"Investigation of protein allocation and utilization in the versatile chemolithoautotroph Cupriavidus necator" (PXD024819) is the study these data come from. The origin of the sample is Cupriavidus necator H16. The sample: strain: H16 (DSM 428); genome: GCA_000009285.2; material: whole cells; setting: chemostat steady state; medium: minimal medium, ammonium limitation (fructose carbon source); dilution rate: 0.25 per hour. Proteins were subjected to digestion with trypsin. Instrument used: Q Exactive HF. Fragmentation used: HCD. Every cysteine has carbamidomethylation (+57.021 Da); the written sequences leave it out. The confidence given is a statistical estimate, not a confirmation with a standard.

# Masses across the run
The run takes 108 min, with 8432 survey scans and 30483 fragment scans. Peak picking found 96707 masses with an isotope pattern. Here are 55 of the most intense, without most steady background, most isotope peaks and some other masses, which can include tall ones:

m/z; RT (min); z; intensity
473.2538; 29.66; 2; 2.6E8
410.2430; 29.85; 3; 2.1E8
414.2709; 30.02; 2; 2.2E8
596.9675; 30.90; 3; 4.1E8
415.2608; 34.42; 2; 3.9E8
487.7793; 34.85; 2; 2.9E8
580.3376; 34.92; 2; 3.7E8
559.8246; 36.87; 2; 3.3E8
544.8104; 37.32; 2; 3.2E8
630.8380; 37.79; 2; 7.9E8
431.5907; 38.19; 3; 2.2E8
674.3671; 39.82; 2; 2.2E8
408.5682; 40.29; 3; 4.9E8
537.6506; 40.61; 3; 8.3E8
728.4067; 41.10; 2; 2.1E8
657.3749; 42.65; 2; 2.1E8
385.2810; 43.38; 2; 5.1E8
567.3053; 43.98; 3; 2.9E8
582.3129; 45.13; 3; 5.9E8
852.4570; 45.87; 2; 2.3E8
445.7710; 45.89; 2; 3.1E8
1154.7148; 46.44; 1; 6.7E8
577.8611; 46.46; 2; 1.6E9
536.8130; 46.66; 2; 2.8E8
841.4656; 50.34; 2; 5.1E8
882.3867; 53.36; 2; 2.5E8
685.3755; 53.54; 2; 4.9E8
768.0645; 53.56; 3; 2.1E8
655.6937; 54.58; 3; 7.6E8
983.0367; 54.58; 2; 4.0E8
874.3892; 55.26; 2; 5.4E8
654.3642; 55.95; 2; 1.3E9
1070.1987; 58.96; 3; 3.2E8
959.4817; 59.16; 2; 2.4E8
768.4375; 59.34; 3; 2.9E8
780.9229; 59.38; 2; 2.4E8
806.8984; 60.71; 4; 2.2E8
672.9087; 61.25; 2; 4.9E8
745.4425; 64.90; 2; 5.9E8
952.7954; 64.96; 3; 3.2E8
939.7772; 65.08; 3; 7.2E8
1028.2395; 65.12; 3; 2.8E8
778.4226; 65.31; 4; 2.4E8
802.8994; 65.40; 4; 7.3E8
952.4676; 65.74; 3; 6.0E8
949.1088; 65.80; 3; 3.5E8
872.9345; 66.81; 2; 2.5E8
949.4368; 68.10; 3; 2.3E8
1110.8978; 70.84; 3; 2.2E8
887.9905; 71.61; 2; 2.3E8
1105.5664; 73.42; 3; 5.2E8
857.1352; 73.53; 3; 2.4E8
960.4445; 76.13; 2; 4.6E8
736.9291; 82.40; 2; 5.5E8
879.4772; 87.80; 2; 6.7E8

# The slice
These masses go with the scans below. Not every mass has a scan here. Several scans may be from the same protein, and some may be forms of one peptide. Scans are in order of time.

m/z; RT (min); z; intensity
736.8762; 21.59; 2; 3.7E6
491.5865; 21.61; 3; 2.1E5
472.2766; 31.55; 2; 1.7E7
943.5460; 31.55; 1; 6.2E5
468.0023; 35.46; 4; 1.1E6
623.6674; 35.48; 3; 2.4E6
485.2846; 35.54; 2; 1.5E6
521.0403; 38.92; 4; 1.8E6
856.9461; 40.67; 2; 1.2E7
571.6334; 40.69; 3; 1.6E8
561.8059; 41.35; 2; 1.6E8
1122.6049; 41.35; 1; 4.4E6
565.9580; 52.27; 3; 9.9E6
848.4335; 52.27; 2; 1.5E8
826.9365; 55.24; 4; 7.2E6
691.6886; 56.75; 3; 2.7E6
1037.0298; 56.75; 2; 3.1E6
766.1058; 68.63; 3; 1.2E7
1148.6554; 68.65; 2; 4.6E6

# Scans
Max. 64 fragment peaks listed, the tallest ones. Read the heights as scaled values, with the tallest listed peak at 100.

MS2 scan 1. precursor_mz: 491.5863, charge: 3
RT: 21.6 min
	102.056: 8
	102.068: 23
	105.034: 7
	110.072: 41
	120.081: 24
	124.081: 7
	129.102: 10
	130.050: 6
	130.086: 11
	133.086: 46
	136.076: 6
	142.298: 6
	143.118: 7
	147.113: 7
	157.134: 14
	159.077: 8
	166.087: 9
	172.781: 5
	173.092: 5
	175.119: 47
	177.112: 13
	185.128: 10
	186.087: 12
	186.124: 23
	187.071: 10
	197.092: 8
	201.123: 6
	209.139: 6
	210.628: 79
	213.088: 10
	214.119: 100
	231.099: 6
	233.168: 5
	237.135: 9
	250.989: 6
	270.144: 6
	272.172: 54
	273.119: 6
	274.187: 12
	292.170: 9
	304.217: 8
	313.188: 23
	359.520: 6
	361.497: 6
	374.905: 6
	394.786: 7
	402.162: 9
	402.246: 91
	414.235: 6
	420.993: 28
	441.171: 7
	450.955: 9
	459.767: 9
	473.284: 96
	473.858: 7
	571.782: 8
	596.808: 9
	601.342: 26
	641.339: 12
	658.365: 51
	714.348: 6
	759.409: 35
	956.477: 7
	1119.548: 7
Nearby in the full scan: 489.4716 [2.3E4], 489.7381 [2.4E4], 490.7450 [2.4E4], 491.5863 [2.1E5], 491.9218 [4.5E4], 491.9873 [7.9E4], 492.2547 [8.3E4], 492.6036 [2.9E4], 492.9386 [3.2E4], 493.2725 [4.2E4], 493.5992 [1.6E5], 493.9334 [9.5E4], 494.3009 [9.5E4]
Peptide call: VNVTGGGETGQAGAVR (very high, 99%)
Peak annotations:
| m/z | ion |
|---|---|
| 102.056 | Imm-E |
| 159.077 | internal-TG |
| 175.119 | y1 |
| 186.087 | internal-GQ |
| 186.124 | a2 |
| 187.071 | internal-GE |
| 197.092 | b2-NH3 |
| 201.123 | internal-VT |
| 213.088 | internal-ET-H2O |
| 214.119 | b2 |
| 231.099 | internal-ET |
| 273.119 | internal-TGGG |
| 274.187 | y2 |
| 313.188 | b3 |
| 402.246 | y4 |
| 414.235 | b4 |
| 473.284 | y5 |
| 571.782 | y13-H2O 2+ |
| 601.342 | y6 |
| 641.339 | y7-NH3 |
| 658.365 | y7 |
| 714.348 | b8 |
| 759.409 | y8 |

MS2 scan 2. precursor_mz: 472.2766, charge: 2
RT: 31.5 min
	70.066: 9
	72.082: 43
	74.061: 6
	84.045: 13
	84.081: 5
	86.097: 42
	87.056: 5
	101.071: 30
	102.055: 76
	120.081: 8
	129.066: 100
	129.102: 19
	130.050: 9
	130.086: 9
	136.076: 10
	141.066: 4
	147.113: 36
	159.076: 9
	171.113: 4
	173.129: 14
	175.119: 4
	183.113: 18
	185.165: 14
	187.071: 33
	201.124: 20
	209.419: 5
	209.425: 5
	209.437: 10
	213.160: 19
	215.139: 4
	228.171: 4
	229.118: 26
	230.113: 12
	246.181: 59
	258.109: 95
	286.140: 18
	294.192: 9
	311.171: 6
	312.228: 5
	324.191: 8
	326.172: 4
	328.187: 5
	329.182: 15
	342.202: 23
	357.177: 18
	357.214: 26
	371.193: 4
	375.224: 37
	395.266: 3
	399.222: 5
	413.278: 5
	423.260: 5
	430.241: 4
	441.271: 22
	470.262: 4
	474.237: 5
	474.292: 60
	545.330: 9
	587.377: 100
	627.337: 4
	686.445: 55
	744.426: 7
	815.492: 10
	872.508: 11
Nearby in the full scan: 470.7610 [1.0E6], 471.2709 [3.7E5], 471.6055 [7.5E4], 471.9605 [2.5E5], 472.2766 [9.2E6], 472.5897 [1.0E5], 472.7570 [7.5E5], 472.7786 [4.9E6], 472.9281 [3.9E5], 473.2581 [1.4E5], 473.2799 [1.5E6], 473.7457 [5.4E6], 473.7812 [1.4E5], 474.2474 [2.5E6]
Peptide call: AGEVLVEVK (very high, 99%)
Peak annotations:
| m/z | ion |
|---|---|
| 72.082 | Imm-V |
| 84.045 | Imm-E-H2O |
| 84.081 | Imm-K-NH3 |
| 86.097 | Imm-L/I |
| 101.071 | a2 |
| 102.055 | Imm-E |
| 129.066 | b2 |
| 129.102 | y1-H2O |
| 130.086 | y1-NH3 |
| 147.113 | y1 |
| 159.076 | internal-GE-CO |
| 185.165 | internal-VL-CO |
| 187.071 | internal-GE |
| 201.124 | internal-EV-CO |
| 213.160 | internal-VL |
| 228.171 | y2-H2O |
| 229.118 | internal-EV |
| 230.113 | a3 |
| 246.181 | y2 |
| 258.109 | b3 |
| 286.140 | internal-GEV |
| 294.192 | y5 2+ |
| 312.228 | internal-VLV |
| 324.191 | internal-EVL-H2O |
| 328.187 | internal-VEV |
| 329.182 | a4 |
| 342.202 | internal-EVL |
| 357.177 | b4 |
| 357.214 | y3-H2O |
| 375.224 | y3 |
| 399.222 | internal-GEVL |
| 441.271 | internal-EVLV |
| 470.262 | b5 |
| 474.292 | y4 |
| 587.377 | y5 |
| 686.445 | y6 |
| 815.492 | y7 |
| 872.508 | y8 |

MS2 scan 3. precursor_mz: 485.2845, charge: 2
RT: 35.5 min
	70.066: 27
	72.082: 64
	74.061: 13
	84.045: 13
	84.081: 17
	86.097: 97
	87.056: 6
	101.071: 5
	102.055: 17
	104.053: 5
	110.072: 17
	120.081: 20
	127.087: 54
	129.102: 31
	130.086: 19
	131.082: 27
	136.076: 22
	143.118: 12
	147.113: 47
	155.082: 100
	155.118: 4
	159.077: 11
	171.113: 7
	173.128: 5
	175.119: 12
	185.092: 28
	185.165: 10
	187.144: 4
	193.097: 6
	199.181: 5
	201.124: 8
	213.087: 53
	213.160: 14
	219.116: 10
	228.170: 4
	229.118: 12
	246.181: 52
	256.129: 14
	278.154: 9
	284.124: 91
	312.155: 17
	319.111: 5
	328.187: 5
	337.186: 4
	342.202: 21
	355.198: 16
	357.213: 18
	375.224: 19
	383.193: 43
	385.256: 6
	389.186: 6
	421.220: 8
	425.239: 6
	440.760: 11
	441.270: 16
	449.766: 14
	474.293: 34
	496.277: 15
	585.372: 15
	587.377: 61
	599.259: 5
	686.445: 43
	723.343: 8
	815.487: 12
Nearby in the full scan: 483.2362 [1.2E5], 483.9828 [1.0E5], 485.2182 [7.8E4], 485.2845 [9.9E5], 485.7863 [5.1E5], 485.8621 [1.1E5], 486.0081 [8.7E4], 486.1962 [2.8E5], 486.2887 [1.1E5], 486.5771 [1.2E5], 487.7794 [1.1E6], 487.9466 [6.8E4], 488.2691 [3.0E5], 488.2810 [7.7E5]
Compared with scan 2, this peptide measures about 26.02 Da heavier. Recurring here: that scan's y1, y2, y3, y4, y5, y6 and y7. Shifted by that mass: that scan's b2 to 155.082, b3 to 284.124, b4 to 383.193, b5 to 496.277.
Peptide call: [+26.0157]-AGEVLVEVK (high, 90%)
Peak annotations:
| m/z | ion |
|---|---|
| 70.066 | a1 |
| 72.082 | Imm-V |
| 84.045 | Imm-E-H2O |
| 84.081 | Imm-K-NH3 |
| 86.097 | Imm-L/I |
| 102.055 | Imm-E |
| 127.087 | a2 |
| 129.102 | y1-H2O |
| 130.086 | y1-NH3 |
| 147.113 | y1 |
| 155.082 | b2 |
| 185.165 | internal-VL-CO |
| 201.124 | internal-EV-CO |
| 213.160 | internal-VL |
| 228.170 | y2-H2O |
| 229.118 | internal-EV |
| 246.181 | y2 |
| 256.129 | a3 |
| 284.124 | b3 |
| 328.187 | internal-VEV |
| 342.202 | internal-EVL |
| 355.198 | a4 |
| 357.213 | y3-H2O |
| 375.224 | y3 |
| 383.193 | b4 |
| 441.270 | internal-EVLV |
| 474.293 | y4 |
| 496.277 | b5 |
| 587.377 | y5 |
| 686.445 | y6 |
| 815.487 | y7 |

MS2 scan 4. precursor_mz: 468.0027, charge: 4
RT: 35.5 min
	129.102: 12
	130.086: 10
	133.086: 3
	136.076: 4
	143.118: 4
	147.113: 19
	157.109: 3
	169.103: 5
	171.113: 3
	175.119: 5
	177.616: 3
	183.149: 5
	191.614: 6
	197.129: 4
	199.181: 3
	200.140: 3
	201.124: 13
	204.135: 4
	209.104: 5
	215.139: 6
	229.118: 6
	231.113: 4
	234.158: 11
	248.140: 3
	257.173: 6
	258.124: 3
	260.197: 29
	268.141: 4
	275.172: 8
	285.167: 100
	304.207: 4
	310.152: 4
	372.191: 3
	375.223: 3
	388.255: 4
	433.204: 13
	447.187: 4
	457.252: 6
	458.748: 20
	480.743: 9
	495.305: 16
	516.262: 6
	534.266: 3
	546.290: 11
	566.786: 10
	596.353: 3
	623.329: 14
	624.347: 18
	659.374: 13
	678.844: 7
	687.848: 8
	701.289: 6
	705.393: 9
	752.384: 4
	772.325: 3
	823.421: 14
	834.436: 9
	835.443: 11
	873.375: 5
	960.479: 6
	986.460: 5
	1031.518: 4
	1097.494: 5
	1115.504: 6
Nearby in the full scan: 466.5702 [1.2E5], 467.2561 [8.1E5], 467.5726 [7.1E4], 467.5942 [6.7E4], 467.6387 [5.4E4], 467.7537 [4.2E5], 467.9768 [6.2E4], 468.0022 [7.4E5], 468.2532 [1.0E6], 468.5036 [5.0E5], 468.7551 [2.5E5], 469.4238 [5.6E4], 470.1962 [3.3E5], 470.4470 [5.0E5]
Peptide call: RQPLELTAHAETFDIK (very high, 99%)
Peak annotations:
| m/z | ion |
|---|---|
| 129.102 | y1-H2O |
| 130.086 | y1-NH3 |
| 147.113 | y1 |
| 191.614 | b3 2+ |
| 197.129 | internal-LT-H2O |
| 201.124 | internal-DI-CO |
| 209.104 | internal-AH |
| 215.139 | internal-LT |
| 229.118 | internal-DI |
| 257.173 | a2 |
| 260.197 | y2 |
| 268.141 | b2-NH3 |
| 285.167 | b2 |
| 310.152 | internal-TAH |
| 375.223 | y3 |
| 480.743 | y8 2+ |
| 495.305 | b4 |
| 516.262 | y9 2+ |
| 566.786 | y10 2+ |
| 596.353 | a5 |
| 624.347 | b5 |
| 678.844 | y12-H2O 2+ |
| 687.848 | y12 2+ |
| 752.384 | y6 |
| 823.421 | y7 |
| 960.479 | y8 |
| 1031.518 | y9 |

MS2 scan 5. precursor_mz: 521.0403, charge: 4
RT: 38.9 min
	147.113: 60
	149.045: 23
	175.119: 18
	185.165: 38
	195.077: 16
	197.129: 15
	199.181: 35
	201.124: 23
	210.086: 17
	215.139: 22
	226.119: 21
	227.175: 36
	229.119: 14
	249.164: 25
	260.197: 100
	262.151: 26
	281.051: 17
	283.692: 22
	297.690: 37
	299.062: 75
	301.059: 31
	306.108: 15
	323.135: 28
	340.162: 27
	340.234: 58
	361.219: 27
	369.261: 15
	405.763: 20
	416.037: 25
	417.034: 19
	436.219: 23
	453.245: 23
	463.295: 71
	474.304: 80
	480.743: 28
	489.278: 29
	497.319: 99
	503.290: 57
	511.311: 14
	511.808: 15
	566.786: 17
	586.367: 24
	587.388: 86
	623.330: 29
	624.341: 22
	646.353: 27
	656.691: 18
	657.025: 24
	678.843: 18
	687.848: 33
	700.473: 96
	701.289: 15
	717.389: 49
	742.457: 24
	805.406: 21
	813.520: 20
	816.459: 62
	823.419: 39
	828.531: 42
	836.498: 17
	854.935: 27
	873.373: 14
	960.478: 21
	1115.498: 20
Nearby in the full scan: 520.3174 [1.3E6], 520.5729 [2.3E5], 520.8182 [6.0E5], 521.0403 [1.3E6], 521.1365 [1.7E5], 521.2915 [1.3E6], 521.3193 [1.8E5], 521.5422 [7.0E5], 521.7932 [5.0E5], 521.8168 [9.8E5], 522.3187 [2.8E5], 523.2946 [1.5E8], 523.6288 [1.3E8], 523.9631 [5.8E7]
Compared with scan 4, this peptide measures about 212.15 Da heavier. Shared peaks include scan 4's y1, y2, y7, y8, y8 2+, y10 2+ and y12 2+. Shifted by that mass, divided by the ion's charge: that scan's b2 to 497.319 (b4 here), b3 2+ to 297.690 (b5 2+ here), b5 to 836.498 (b7 here).
Peptide call: IVRQPLELTAHAETFDIK (very high, 99%)
Peak annotations:
| m/z | ion |
|---|---|
| 147.113 | y1 |
| 185.165 | a2 |
| 249.164 | b4 2+ |
| 260.197 | y2 |
| 297.690 | b5 2+ |
| 369.261 | b3 |
| 480.743 | y8 2+ |
| 497.319 | b4 |
| 566.786 | y10 2+ |
| 656.691 | y17 3+ |
| 657.025 | y17 3+ 13C |
| 678.843 | y12-H2O 2+ |
| 687.848 | y12 2+ |
| 805.406 | y7-H2O |
| 823.419 | y7 |
| 836.498 | b7 |
| 960.478 | y8 |

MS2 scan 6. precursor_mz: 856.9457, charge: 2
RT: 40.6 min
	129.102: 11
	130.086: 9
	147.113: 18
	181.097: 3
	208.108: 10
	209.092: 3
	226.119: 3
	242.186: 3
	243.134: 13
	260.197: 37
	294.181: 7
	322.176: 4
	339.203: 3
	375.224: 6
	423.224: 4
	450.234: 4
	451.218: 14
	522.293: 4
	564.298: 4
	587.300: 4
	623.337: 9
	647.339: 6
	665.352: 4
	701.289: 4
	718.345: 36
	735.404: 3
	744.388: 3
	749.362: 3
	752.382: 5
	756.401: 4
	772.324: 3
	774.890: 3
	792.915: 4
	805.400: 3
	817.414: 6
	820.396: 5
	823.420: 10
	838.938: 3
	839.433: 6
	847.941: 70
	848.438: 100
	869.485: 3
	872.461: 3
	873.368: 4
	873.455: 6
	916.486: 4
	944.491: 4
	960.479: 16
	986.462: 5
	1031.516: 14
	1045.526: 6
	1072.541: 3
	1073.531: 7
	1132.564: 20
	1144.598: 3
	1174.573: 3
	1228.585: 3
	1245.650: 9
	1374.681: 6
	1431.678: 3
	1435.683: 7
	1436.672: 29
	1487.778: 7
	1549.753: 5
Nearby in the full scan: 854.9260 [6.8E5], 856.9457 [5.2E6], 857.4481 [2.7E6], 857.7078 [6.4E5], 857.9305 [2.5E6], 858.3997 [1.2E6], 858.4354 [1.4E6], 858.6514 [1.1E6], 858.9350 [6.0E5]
Against scan 4, the neutral mass is about 156.10 Da lighter. Shared peaks include that scan's y1, y2, y3, y6, y7, y8 and y9. Shifted by that mass: that scan's b4 to 339.203 (b3 here).
Peptide call: QPLELTAHAETFDIK (very high, 99%)
Peak annotations:
| m/z | ion |
|---|---|
| 129.102 | y1-H2O |
| 130.086 | y1-NH3 |
| 147.113 | y1 |
| 208.108 | b2-H2O |
| 209.092 | b2-NH3 |
| 226.119 | b2 |
| 242.186 | y2-H2O |
| 243.134 | internal-LE |
| 260.197 | y2 |
| 322.176 | b3-NH3 |
| 339.203 | b3 |
| 375.224 | y3 |
| 450.234 | b4-H2O |
| 451.218 | b4-NH3 |
| 522.293 | y4 |
| 564.298 | b5-NH3 |
| 587.300 | b11-H2O 2+ |
| 623.337 | y5 |
| 665.352 | b6-NH3 |
| 718.345 | b13-H2O 2+ |
| 735.404 | b7-H2O |
| 744.388 | y13 2+ |
| 752.382 | y6 |
| 774.890 | b14-H2O 2+ |
| 792.915 | y14 2+ |
| 823.420 | y7 |
| 847.941 | precursor-H2O 2+ |
| 848.438 | precursor-NH3 2+ |
| 872.461 | b8-H2O |
| 873.455 | b8-NH3 |
| 944.491 | b9-NH3 |
| 960.479 | y8 |
| 1031.516 | y9 |
| 1072.541 | b10-H2O |
| 1073.531 | b10-NH3 |
| 1132.564 | y10 |
| 1174.573 | b11-NH3 |
| 1245.650 | y11 |
| 1374.681 | y12 |
| 1435.683 | b13-H2O |
| 1436.672 | b13-NH3 |
| 1487.778 | y13 |
| 1549.753 | b14-NH3 |

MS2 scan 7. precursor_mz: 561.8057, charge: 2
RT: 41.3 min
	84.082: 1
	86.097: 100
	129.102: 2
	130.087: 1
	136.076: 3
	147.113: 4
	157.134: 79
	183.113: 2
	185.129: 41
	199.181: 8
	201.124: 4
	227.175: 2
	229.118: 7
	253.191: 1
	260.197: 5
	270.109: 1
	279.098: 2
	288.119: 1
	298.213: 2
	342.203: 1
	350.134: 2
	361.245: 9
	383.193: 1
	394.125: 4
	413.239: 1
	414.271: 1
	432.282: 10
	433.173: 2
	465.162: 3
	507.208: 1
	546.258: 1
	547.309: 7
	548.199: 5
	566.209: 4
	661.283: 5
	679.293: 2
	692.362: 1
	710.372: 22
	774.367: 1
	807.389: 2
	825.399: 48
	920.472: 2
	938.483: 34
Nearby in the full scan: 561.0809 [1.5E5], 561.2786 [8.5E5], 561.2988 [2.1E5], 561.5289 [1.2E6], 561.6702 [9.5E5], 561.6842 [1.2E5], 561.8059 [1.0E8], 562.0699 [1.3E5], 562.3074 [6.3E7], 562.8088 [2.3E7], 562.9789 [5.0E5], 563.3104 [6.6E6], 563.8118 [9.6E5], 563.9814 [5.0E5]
Peptide call: ALIDYDATLK (very high, 99%)
Peak annotations:
| m/z | ion |
|---|---|
| 84.082 | Imm-K-NH3 |
| 86.097 | Imm-L/I |
| 129.102 | y1-H2O |
| 130.087 | y1-NH3 |
| 136.076 | Imm-Y |
| 147.113 | y1 |
| 157.134 | a2 |
| 185.129 | b2 |
| 199.181 | internal-LI-CO |
| 201.124 | internal-ID-CO |
| 227.175 | internal-LI |
| 229.118 | internal-ID |
| 260.197 | y2 |
| 270.109 | internal-DAT-H2O |
| 279.098 | internal-DY |
| 288.119 | internal-DAT |
| 298.213 | b3 |
| 342.203 | internal-LID |
| 350.134 | internal-YDA |
| 361.245 | y3 |
| 394.125 | internal-DYD |
| 413.239 | b4 |
| 414.271 | y4-H2O |
| 432.282 | y4 |
| 465.162 | internal-DYDA |
| 507.208 | internal-IDYD |
| 547.309 | y5 |
| 692.362 | y6-H2O |
| 710.372 | y6 |
| 807.389 | y7-H2O |
| 825.399 | y7 |
| 920.472 | y8-H2O |
| 938.483 | y8 |

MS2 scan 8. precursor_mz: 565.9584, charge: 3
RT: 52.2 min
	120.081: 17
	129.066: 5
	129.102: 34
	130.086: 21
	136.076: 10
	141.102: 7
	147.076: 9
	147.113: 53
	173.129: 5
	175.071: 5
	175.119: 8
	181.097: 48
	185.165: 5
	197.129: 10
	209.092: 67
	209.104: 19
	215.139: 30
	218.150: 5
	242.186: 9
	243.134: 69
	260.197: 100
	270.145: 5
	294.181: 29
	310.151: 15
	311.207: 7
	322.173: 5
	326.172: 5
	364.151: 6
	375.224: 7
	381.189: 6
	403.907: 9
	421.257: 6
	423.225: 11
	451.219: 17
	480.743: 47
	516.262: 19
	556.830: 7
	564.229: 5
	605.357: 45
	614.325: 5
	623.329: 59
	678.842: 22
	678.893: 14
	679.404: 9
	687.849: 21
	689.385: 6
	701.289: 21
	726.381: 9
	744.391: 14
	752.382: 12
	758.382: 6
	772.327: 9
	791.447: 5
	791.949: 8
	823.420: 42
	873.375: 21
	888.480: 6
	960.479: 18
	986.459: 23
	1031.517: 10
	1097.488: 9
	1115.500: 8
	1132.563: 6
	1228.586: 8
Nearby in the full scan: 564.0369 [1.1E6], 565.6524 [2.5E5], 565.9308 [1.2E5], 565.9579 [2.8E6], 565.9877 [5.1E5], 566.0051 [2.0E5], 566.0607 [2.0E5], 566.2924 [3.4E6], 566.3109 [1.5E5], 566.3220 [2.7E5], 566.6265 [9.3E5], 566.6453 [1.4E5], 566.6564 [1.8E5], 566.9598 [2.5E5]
Compared with scan 6, the neutral mass is about 17.02 Da lighter. Recurring here: scan 6's y2, y3, y6, y7, y8, y9, y10 and y13 2+. Moved by the same mass: that scan's b2 to 209.092, b3 to 322.173.
Peptide call: [-17.0265]-QPLELTAHAETFDIK (very high, 99%)
Peak annotations:
| m/z | ion |
|---|---|
| 120.081 | Imm-F |
| 129.102 | y1-H2O |
| 130.086 | y1-NH3 |
| 147.113 | y1 |
| 181.097 | a2 |
| 197.129 | internal-LT-H2O |
| 209.092 | b2 |
| 209.104 | internal-AH |
| 215.139 | internal-LT |
| 242.186 | y2-H2O |
| 243.134 | internal-LE |
| 260.197 | y2 |
| 294.181 | a3 |
| 310.151 | internal-TAH |
| 322.173 | b3 |
| 364.151 | internal-TFD |
| 375.224 | y3 |
| 381.189 | internal-TAHA |
| 423.225 | a4 |
| 451.219 | b4 |
| 480.743 | y8 2+ |
| 516.262 | y9 2+ |
| 614.325 | y11-H2O 2+ |
| 678.842 | y12-H2O 2+ |
| 687.849 | y12 2+ |
| 744.391 | y13 2+ |
| 752.382 | y6 |
| 823.420 | y7 |
| 960.479 | y8 |
| 1031.517 | y9 |
| 1132.563 | y10 |

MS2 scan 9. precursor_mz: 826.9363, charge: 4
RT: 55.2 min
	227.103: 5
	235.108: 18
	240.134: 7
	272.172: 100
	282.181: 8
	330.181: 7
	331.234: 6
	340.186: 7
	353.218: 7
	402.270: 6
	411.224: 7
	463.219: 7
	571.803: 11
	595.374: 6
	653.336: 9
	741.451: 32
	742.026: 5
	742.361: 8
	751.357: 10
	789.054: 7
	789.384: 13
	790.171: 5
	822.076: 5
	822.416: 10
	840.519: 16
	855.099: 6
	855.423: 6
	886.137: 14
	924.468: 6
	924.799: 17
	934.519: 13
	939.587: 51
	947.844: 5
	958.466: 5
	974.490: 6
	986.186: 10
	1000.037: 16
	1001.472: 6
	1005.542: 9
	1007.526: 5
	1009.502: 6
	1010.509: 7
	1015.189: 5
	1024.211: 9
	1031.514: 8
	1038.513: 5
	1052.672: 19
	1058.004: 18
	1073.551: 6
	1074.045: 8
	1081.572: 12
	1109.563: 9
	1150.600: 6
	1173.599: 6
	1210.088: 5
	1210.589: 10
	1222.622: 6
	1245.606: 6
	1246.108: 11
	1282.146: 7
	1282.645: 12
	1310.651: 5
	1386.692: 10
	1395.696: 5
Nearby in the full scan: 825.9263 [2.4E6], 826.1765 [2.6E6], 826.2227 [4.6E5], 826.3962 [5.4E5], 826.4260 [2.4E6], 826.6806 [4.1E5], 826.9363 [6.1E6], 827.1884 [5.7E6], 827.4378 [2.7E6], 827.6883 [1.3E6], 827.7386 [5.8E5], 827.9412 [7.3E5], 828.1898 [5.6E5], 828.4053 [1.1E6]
Peptide call: FSIDGKPIFHYMGTSTFANHIVVPEIALAK picked at isotope +1 (very high, 99%)
Peak annotations:
| m/z | ion |
|---|---|
| 227.103 | internal-PE |
| 235.108 | b2 |
| 330.181 | b3-H2O |
| 331.234 | y3 |
| 340.186 | internal-PEI |
| 402.270 | y4 |
| 411.224 | internal-PEIA |
| 463.219 | b4 |
| 571.803 | b10 2+ |
| 595.374 | y11 2+ |
| 653.336 | b11 2+ |
| 741.451 | y7 |
| 751.357 | b20 3+ |
| 789.054 | b21 3+ |
| 789.384 | b14-NH3 2+ |
| 822.076 | b22 3+ |
| 822.416 | b22 3+ 13C |
| 840.519 | y8 |
| 855.099 | b23 3+ |
| 886.137 | y24 3+ |
| 934.519 | y18 2+ |
| 939.587 | y9 |
| 947.844 | y26 3+ |
| 986.186 | y27 3+ |
| 1000.037 | y19 2+ |
| 1005.542 | b9 |
| 1052.672 | y10 |
| 1058.004 | b19 2+ |
| 1081.572 | y20 2+ |
| 1282.146 | b23 2+ |
| 1282.645 | b23 2+ 13C |

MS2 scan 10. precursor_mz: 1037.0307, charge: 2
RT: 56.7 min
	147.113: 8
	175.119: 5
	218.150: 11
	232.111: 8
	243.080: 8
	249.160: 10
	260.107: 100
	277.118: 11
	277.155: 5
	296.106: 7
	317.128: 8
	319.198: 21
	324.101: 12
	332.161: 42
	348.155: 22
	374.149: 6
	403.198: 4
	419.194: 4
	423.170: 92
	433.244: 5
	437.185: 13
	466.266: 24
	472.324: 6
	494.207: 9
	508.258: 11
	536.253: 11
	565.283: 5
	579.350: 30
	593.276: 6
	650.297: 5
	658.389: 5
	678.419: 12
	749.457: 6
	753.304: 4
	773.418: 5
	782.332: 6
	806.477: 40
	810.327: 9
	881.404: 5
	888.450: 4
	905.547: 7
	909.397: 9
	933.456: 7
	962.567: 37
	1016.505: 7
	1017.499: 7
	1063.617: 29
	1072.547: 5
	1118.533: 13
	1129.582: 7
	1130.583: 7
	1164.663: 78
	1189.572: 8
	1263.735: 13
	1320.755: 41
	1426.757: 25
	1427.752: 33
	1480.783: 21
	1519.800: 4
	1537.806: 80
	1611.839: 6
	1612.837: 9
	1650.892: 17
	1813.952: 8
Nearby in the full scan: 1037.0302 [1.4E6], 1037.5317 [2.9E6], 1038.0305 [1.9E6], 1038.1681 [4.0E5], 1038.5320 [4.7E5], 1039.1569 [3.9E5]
Peptide call: VCYIGCGVTTGVGAVLFTAK (very high, 99%)
Peak annotations:
| m/z | ion |
|---|---|
| 147.113 | y1 |
| 218.150 | y2 |
| 232.111 | a2 |
| 249.160 | internal-YI-CO |
| 260.107 | b2 |
| 277.155 | internal-YI |
| 296.106 | internal-CY-CO |
| 317.128 | internal-CGV |
| 319.198 | y3 |
| 324.101 | internal-CY |
| 374.149 | internal-GCGV |
| 423.170 | b3 |
| 433.244 | internal-LFTA |
| 437.185 | internal-CYI |
| 466.266 | y4 |
| 494.207 | internal-CYIG |
| 508.258 | a4 |
| 536.253 | b4 |
| 565.283 | a5 |
| 579.350 | y5 |
| 593.276 | b5 |
| 678.419 | y6 |
| 749.457 | y7 |
| 753.304 | b6 |
| 782.332 | a7 |
| 806.477 | y8 |
| 810.327 | b7 |
| 881.404 | a8 |
| 905.547 | y9 |
| 909.397 | b8 |
| 962.567 | y10 |
| 1063.617 | y11 |
| 1164.663 | y12 |
| 1263.735 | y13 |
| 1320.755 | y14 |
| 1480.783 | y15 |
| 1519.800 | y16-H2O |
| 1537.806 | y16 |
| 1650.892 | y17 |
| 1813.952 | y18 |

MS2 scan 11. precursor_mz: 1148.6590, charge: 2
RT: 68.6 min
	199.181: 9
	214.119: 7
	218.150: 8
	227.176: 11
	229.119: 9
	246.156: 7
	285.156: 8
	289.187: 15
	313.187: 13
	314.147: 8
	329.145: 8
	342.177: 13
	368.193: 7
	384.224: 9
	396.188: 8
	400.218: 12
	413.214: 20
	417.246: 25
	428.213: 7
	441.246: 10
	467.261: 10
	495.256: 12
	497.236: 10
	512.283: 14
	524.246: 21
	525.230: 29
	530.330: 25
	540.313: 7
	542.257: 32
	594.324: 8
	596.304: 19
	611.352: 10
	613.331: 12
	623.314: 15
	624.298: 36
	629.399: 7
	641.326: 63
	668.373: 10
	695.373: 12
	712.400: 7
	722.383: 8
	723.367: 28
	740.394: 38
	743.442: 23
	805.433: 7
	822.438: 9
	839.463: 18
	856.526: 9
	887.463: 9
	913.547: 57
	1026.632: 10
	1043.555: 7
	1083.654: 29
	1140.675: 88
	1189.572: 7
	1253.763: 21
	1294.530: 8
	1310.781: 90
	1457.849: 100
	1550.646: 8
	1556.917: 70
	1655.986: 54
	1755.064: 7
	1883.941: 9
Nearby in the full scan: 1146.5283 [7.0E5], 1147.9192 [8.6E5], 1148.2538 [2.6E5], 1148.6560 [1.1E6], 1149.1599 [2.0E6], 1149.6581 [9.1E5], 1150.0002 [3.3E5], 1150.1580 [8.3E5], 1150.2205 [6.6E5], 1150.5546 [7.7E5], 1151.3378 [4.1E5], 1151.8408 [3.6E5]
Peptide call: VEAGANVVVFGLGGIGLNVIQAAK (very high, 99%)
Peak annotations:
| m/z | ion |
|---|---|
| 214.119 | internal-NV |
| 218.150 | y2 |
| 229.119 | b2 |
| 285.156 | internal-ANV |
| 289.187 | y3 |
| 313.187 | internal-NVV |
| 314.147 | internal-AGAN |
| 329.145 | internal-EAGA |
| 342.177 | internal-GANV |
| 384.224 | internal-ANVV |
| 400.218 | y4-NH3 |
| 417.246 | y4 |
| 428.213 | b5 |
| 524.246 | b6-H2O |
| 525.230 | b6-NH3 |
| 530.330 | y5 |
| 542.257 | b6 |
| 613.331 | a7 |
| 623.314 | b7-H2O |
| 624.298 | b7-NH3 |
| 629.399 | y6 |
| 641.326 | b7 |
| 712.400 | a8 |
| 722.383 | b8-H2O |
| 723.367 | b8-NH3 |
| 740.394 | b8 |
| 743.442 | y7 |
| 822.438 | b9-NH3 |
| 839.463 | b9 |
| 856.526 | y8 |
| 913.547 | y9 |
| 1026.632 | y10 |
| 1043.555 | b11 |
| 1083.654 | y11 |
| 1140.675 | y12 |
| 1253.763 | y13 |
| 1310.781 | y14 |
| 1457.849 | y15 |
| 1556.917 | y16 |
| 1655.986 | y17 |
| 1755.064 | y18 |

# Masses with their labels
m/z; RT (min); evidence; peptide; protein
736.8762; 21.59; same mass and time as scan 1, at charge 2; VNVTGGGETGQAGAVR; rpsI
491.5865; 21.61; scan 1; VNVTGGGETGQAGAVR; rpsI
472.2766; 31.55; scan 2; AGEVLVEVK; adhC
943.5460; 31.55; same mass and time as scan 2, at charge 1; AGEVLVEVK; adhC
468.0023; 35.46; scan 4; RQPLELTAHAETFDIK; rpsI
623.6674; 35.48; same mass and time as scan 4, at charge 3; RQPLELTAHAETFDIK; rpsI
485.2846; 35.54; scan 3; [+26.0157]-AGEVLVEVK; adhC
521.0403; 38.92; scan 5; IVRQPLELTAHAETFDIK; rpsI
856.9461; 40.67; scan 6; QPLELTAHAETFDIK; rpsI
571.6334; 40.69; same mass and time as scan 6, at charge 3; QPLELTAHAETFDIK; rpsI
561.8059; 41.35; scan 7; ALIDYDATLK; rpsI
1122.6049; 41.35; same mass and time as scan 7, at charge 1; ALIDYDATLK; rpsI
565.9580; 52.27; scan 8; [-17.0265]-QPLELTAHAETFDIK; rpsI
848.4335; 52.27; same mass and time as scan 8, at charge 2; [-17.0265]-QPLELTAHAETFDIK; rpsI
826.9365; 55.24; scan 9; FSIDGKPIFHYMGTSTFANHIVVPEIALAK picked at isotope +1; adhC
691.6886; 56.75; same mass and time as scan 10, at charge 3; VCYIGCGVTTGVGAVLFTAK; adhC
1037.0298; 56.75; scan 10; VCYIGCGVTTGVGAVLFTAK; adhC
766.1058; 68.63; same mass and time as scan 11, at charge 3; VEAGANVVVFGLGGIGLNVIQAAK; adhC
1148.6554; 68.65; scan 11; VEAGANVVVFGLGGIGLNVIQAAK; adhC

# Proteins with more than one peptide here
- Scans 1, 4, 5, 6, 7 and 8: 5 peptides of Small ribosomal subunit protein uS9 (rpsI, Q0KED8). These scans cover residues 47-80 and 86-95 of its 130 residues.
- Scans 2, 3, 9, 10 and 11: 4 peptides of S-(hydroxymethyl)glutathione dehydrogenase (adhC, Q0K1Y8). These scans cover residues 27-35, 125-154 and 164-207 of its 368 residues.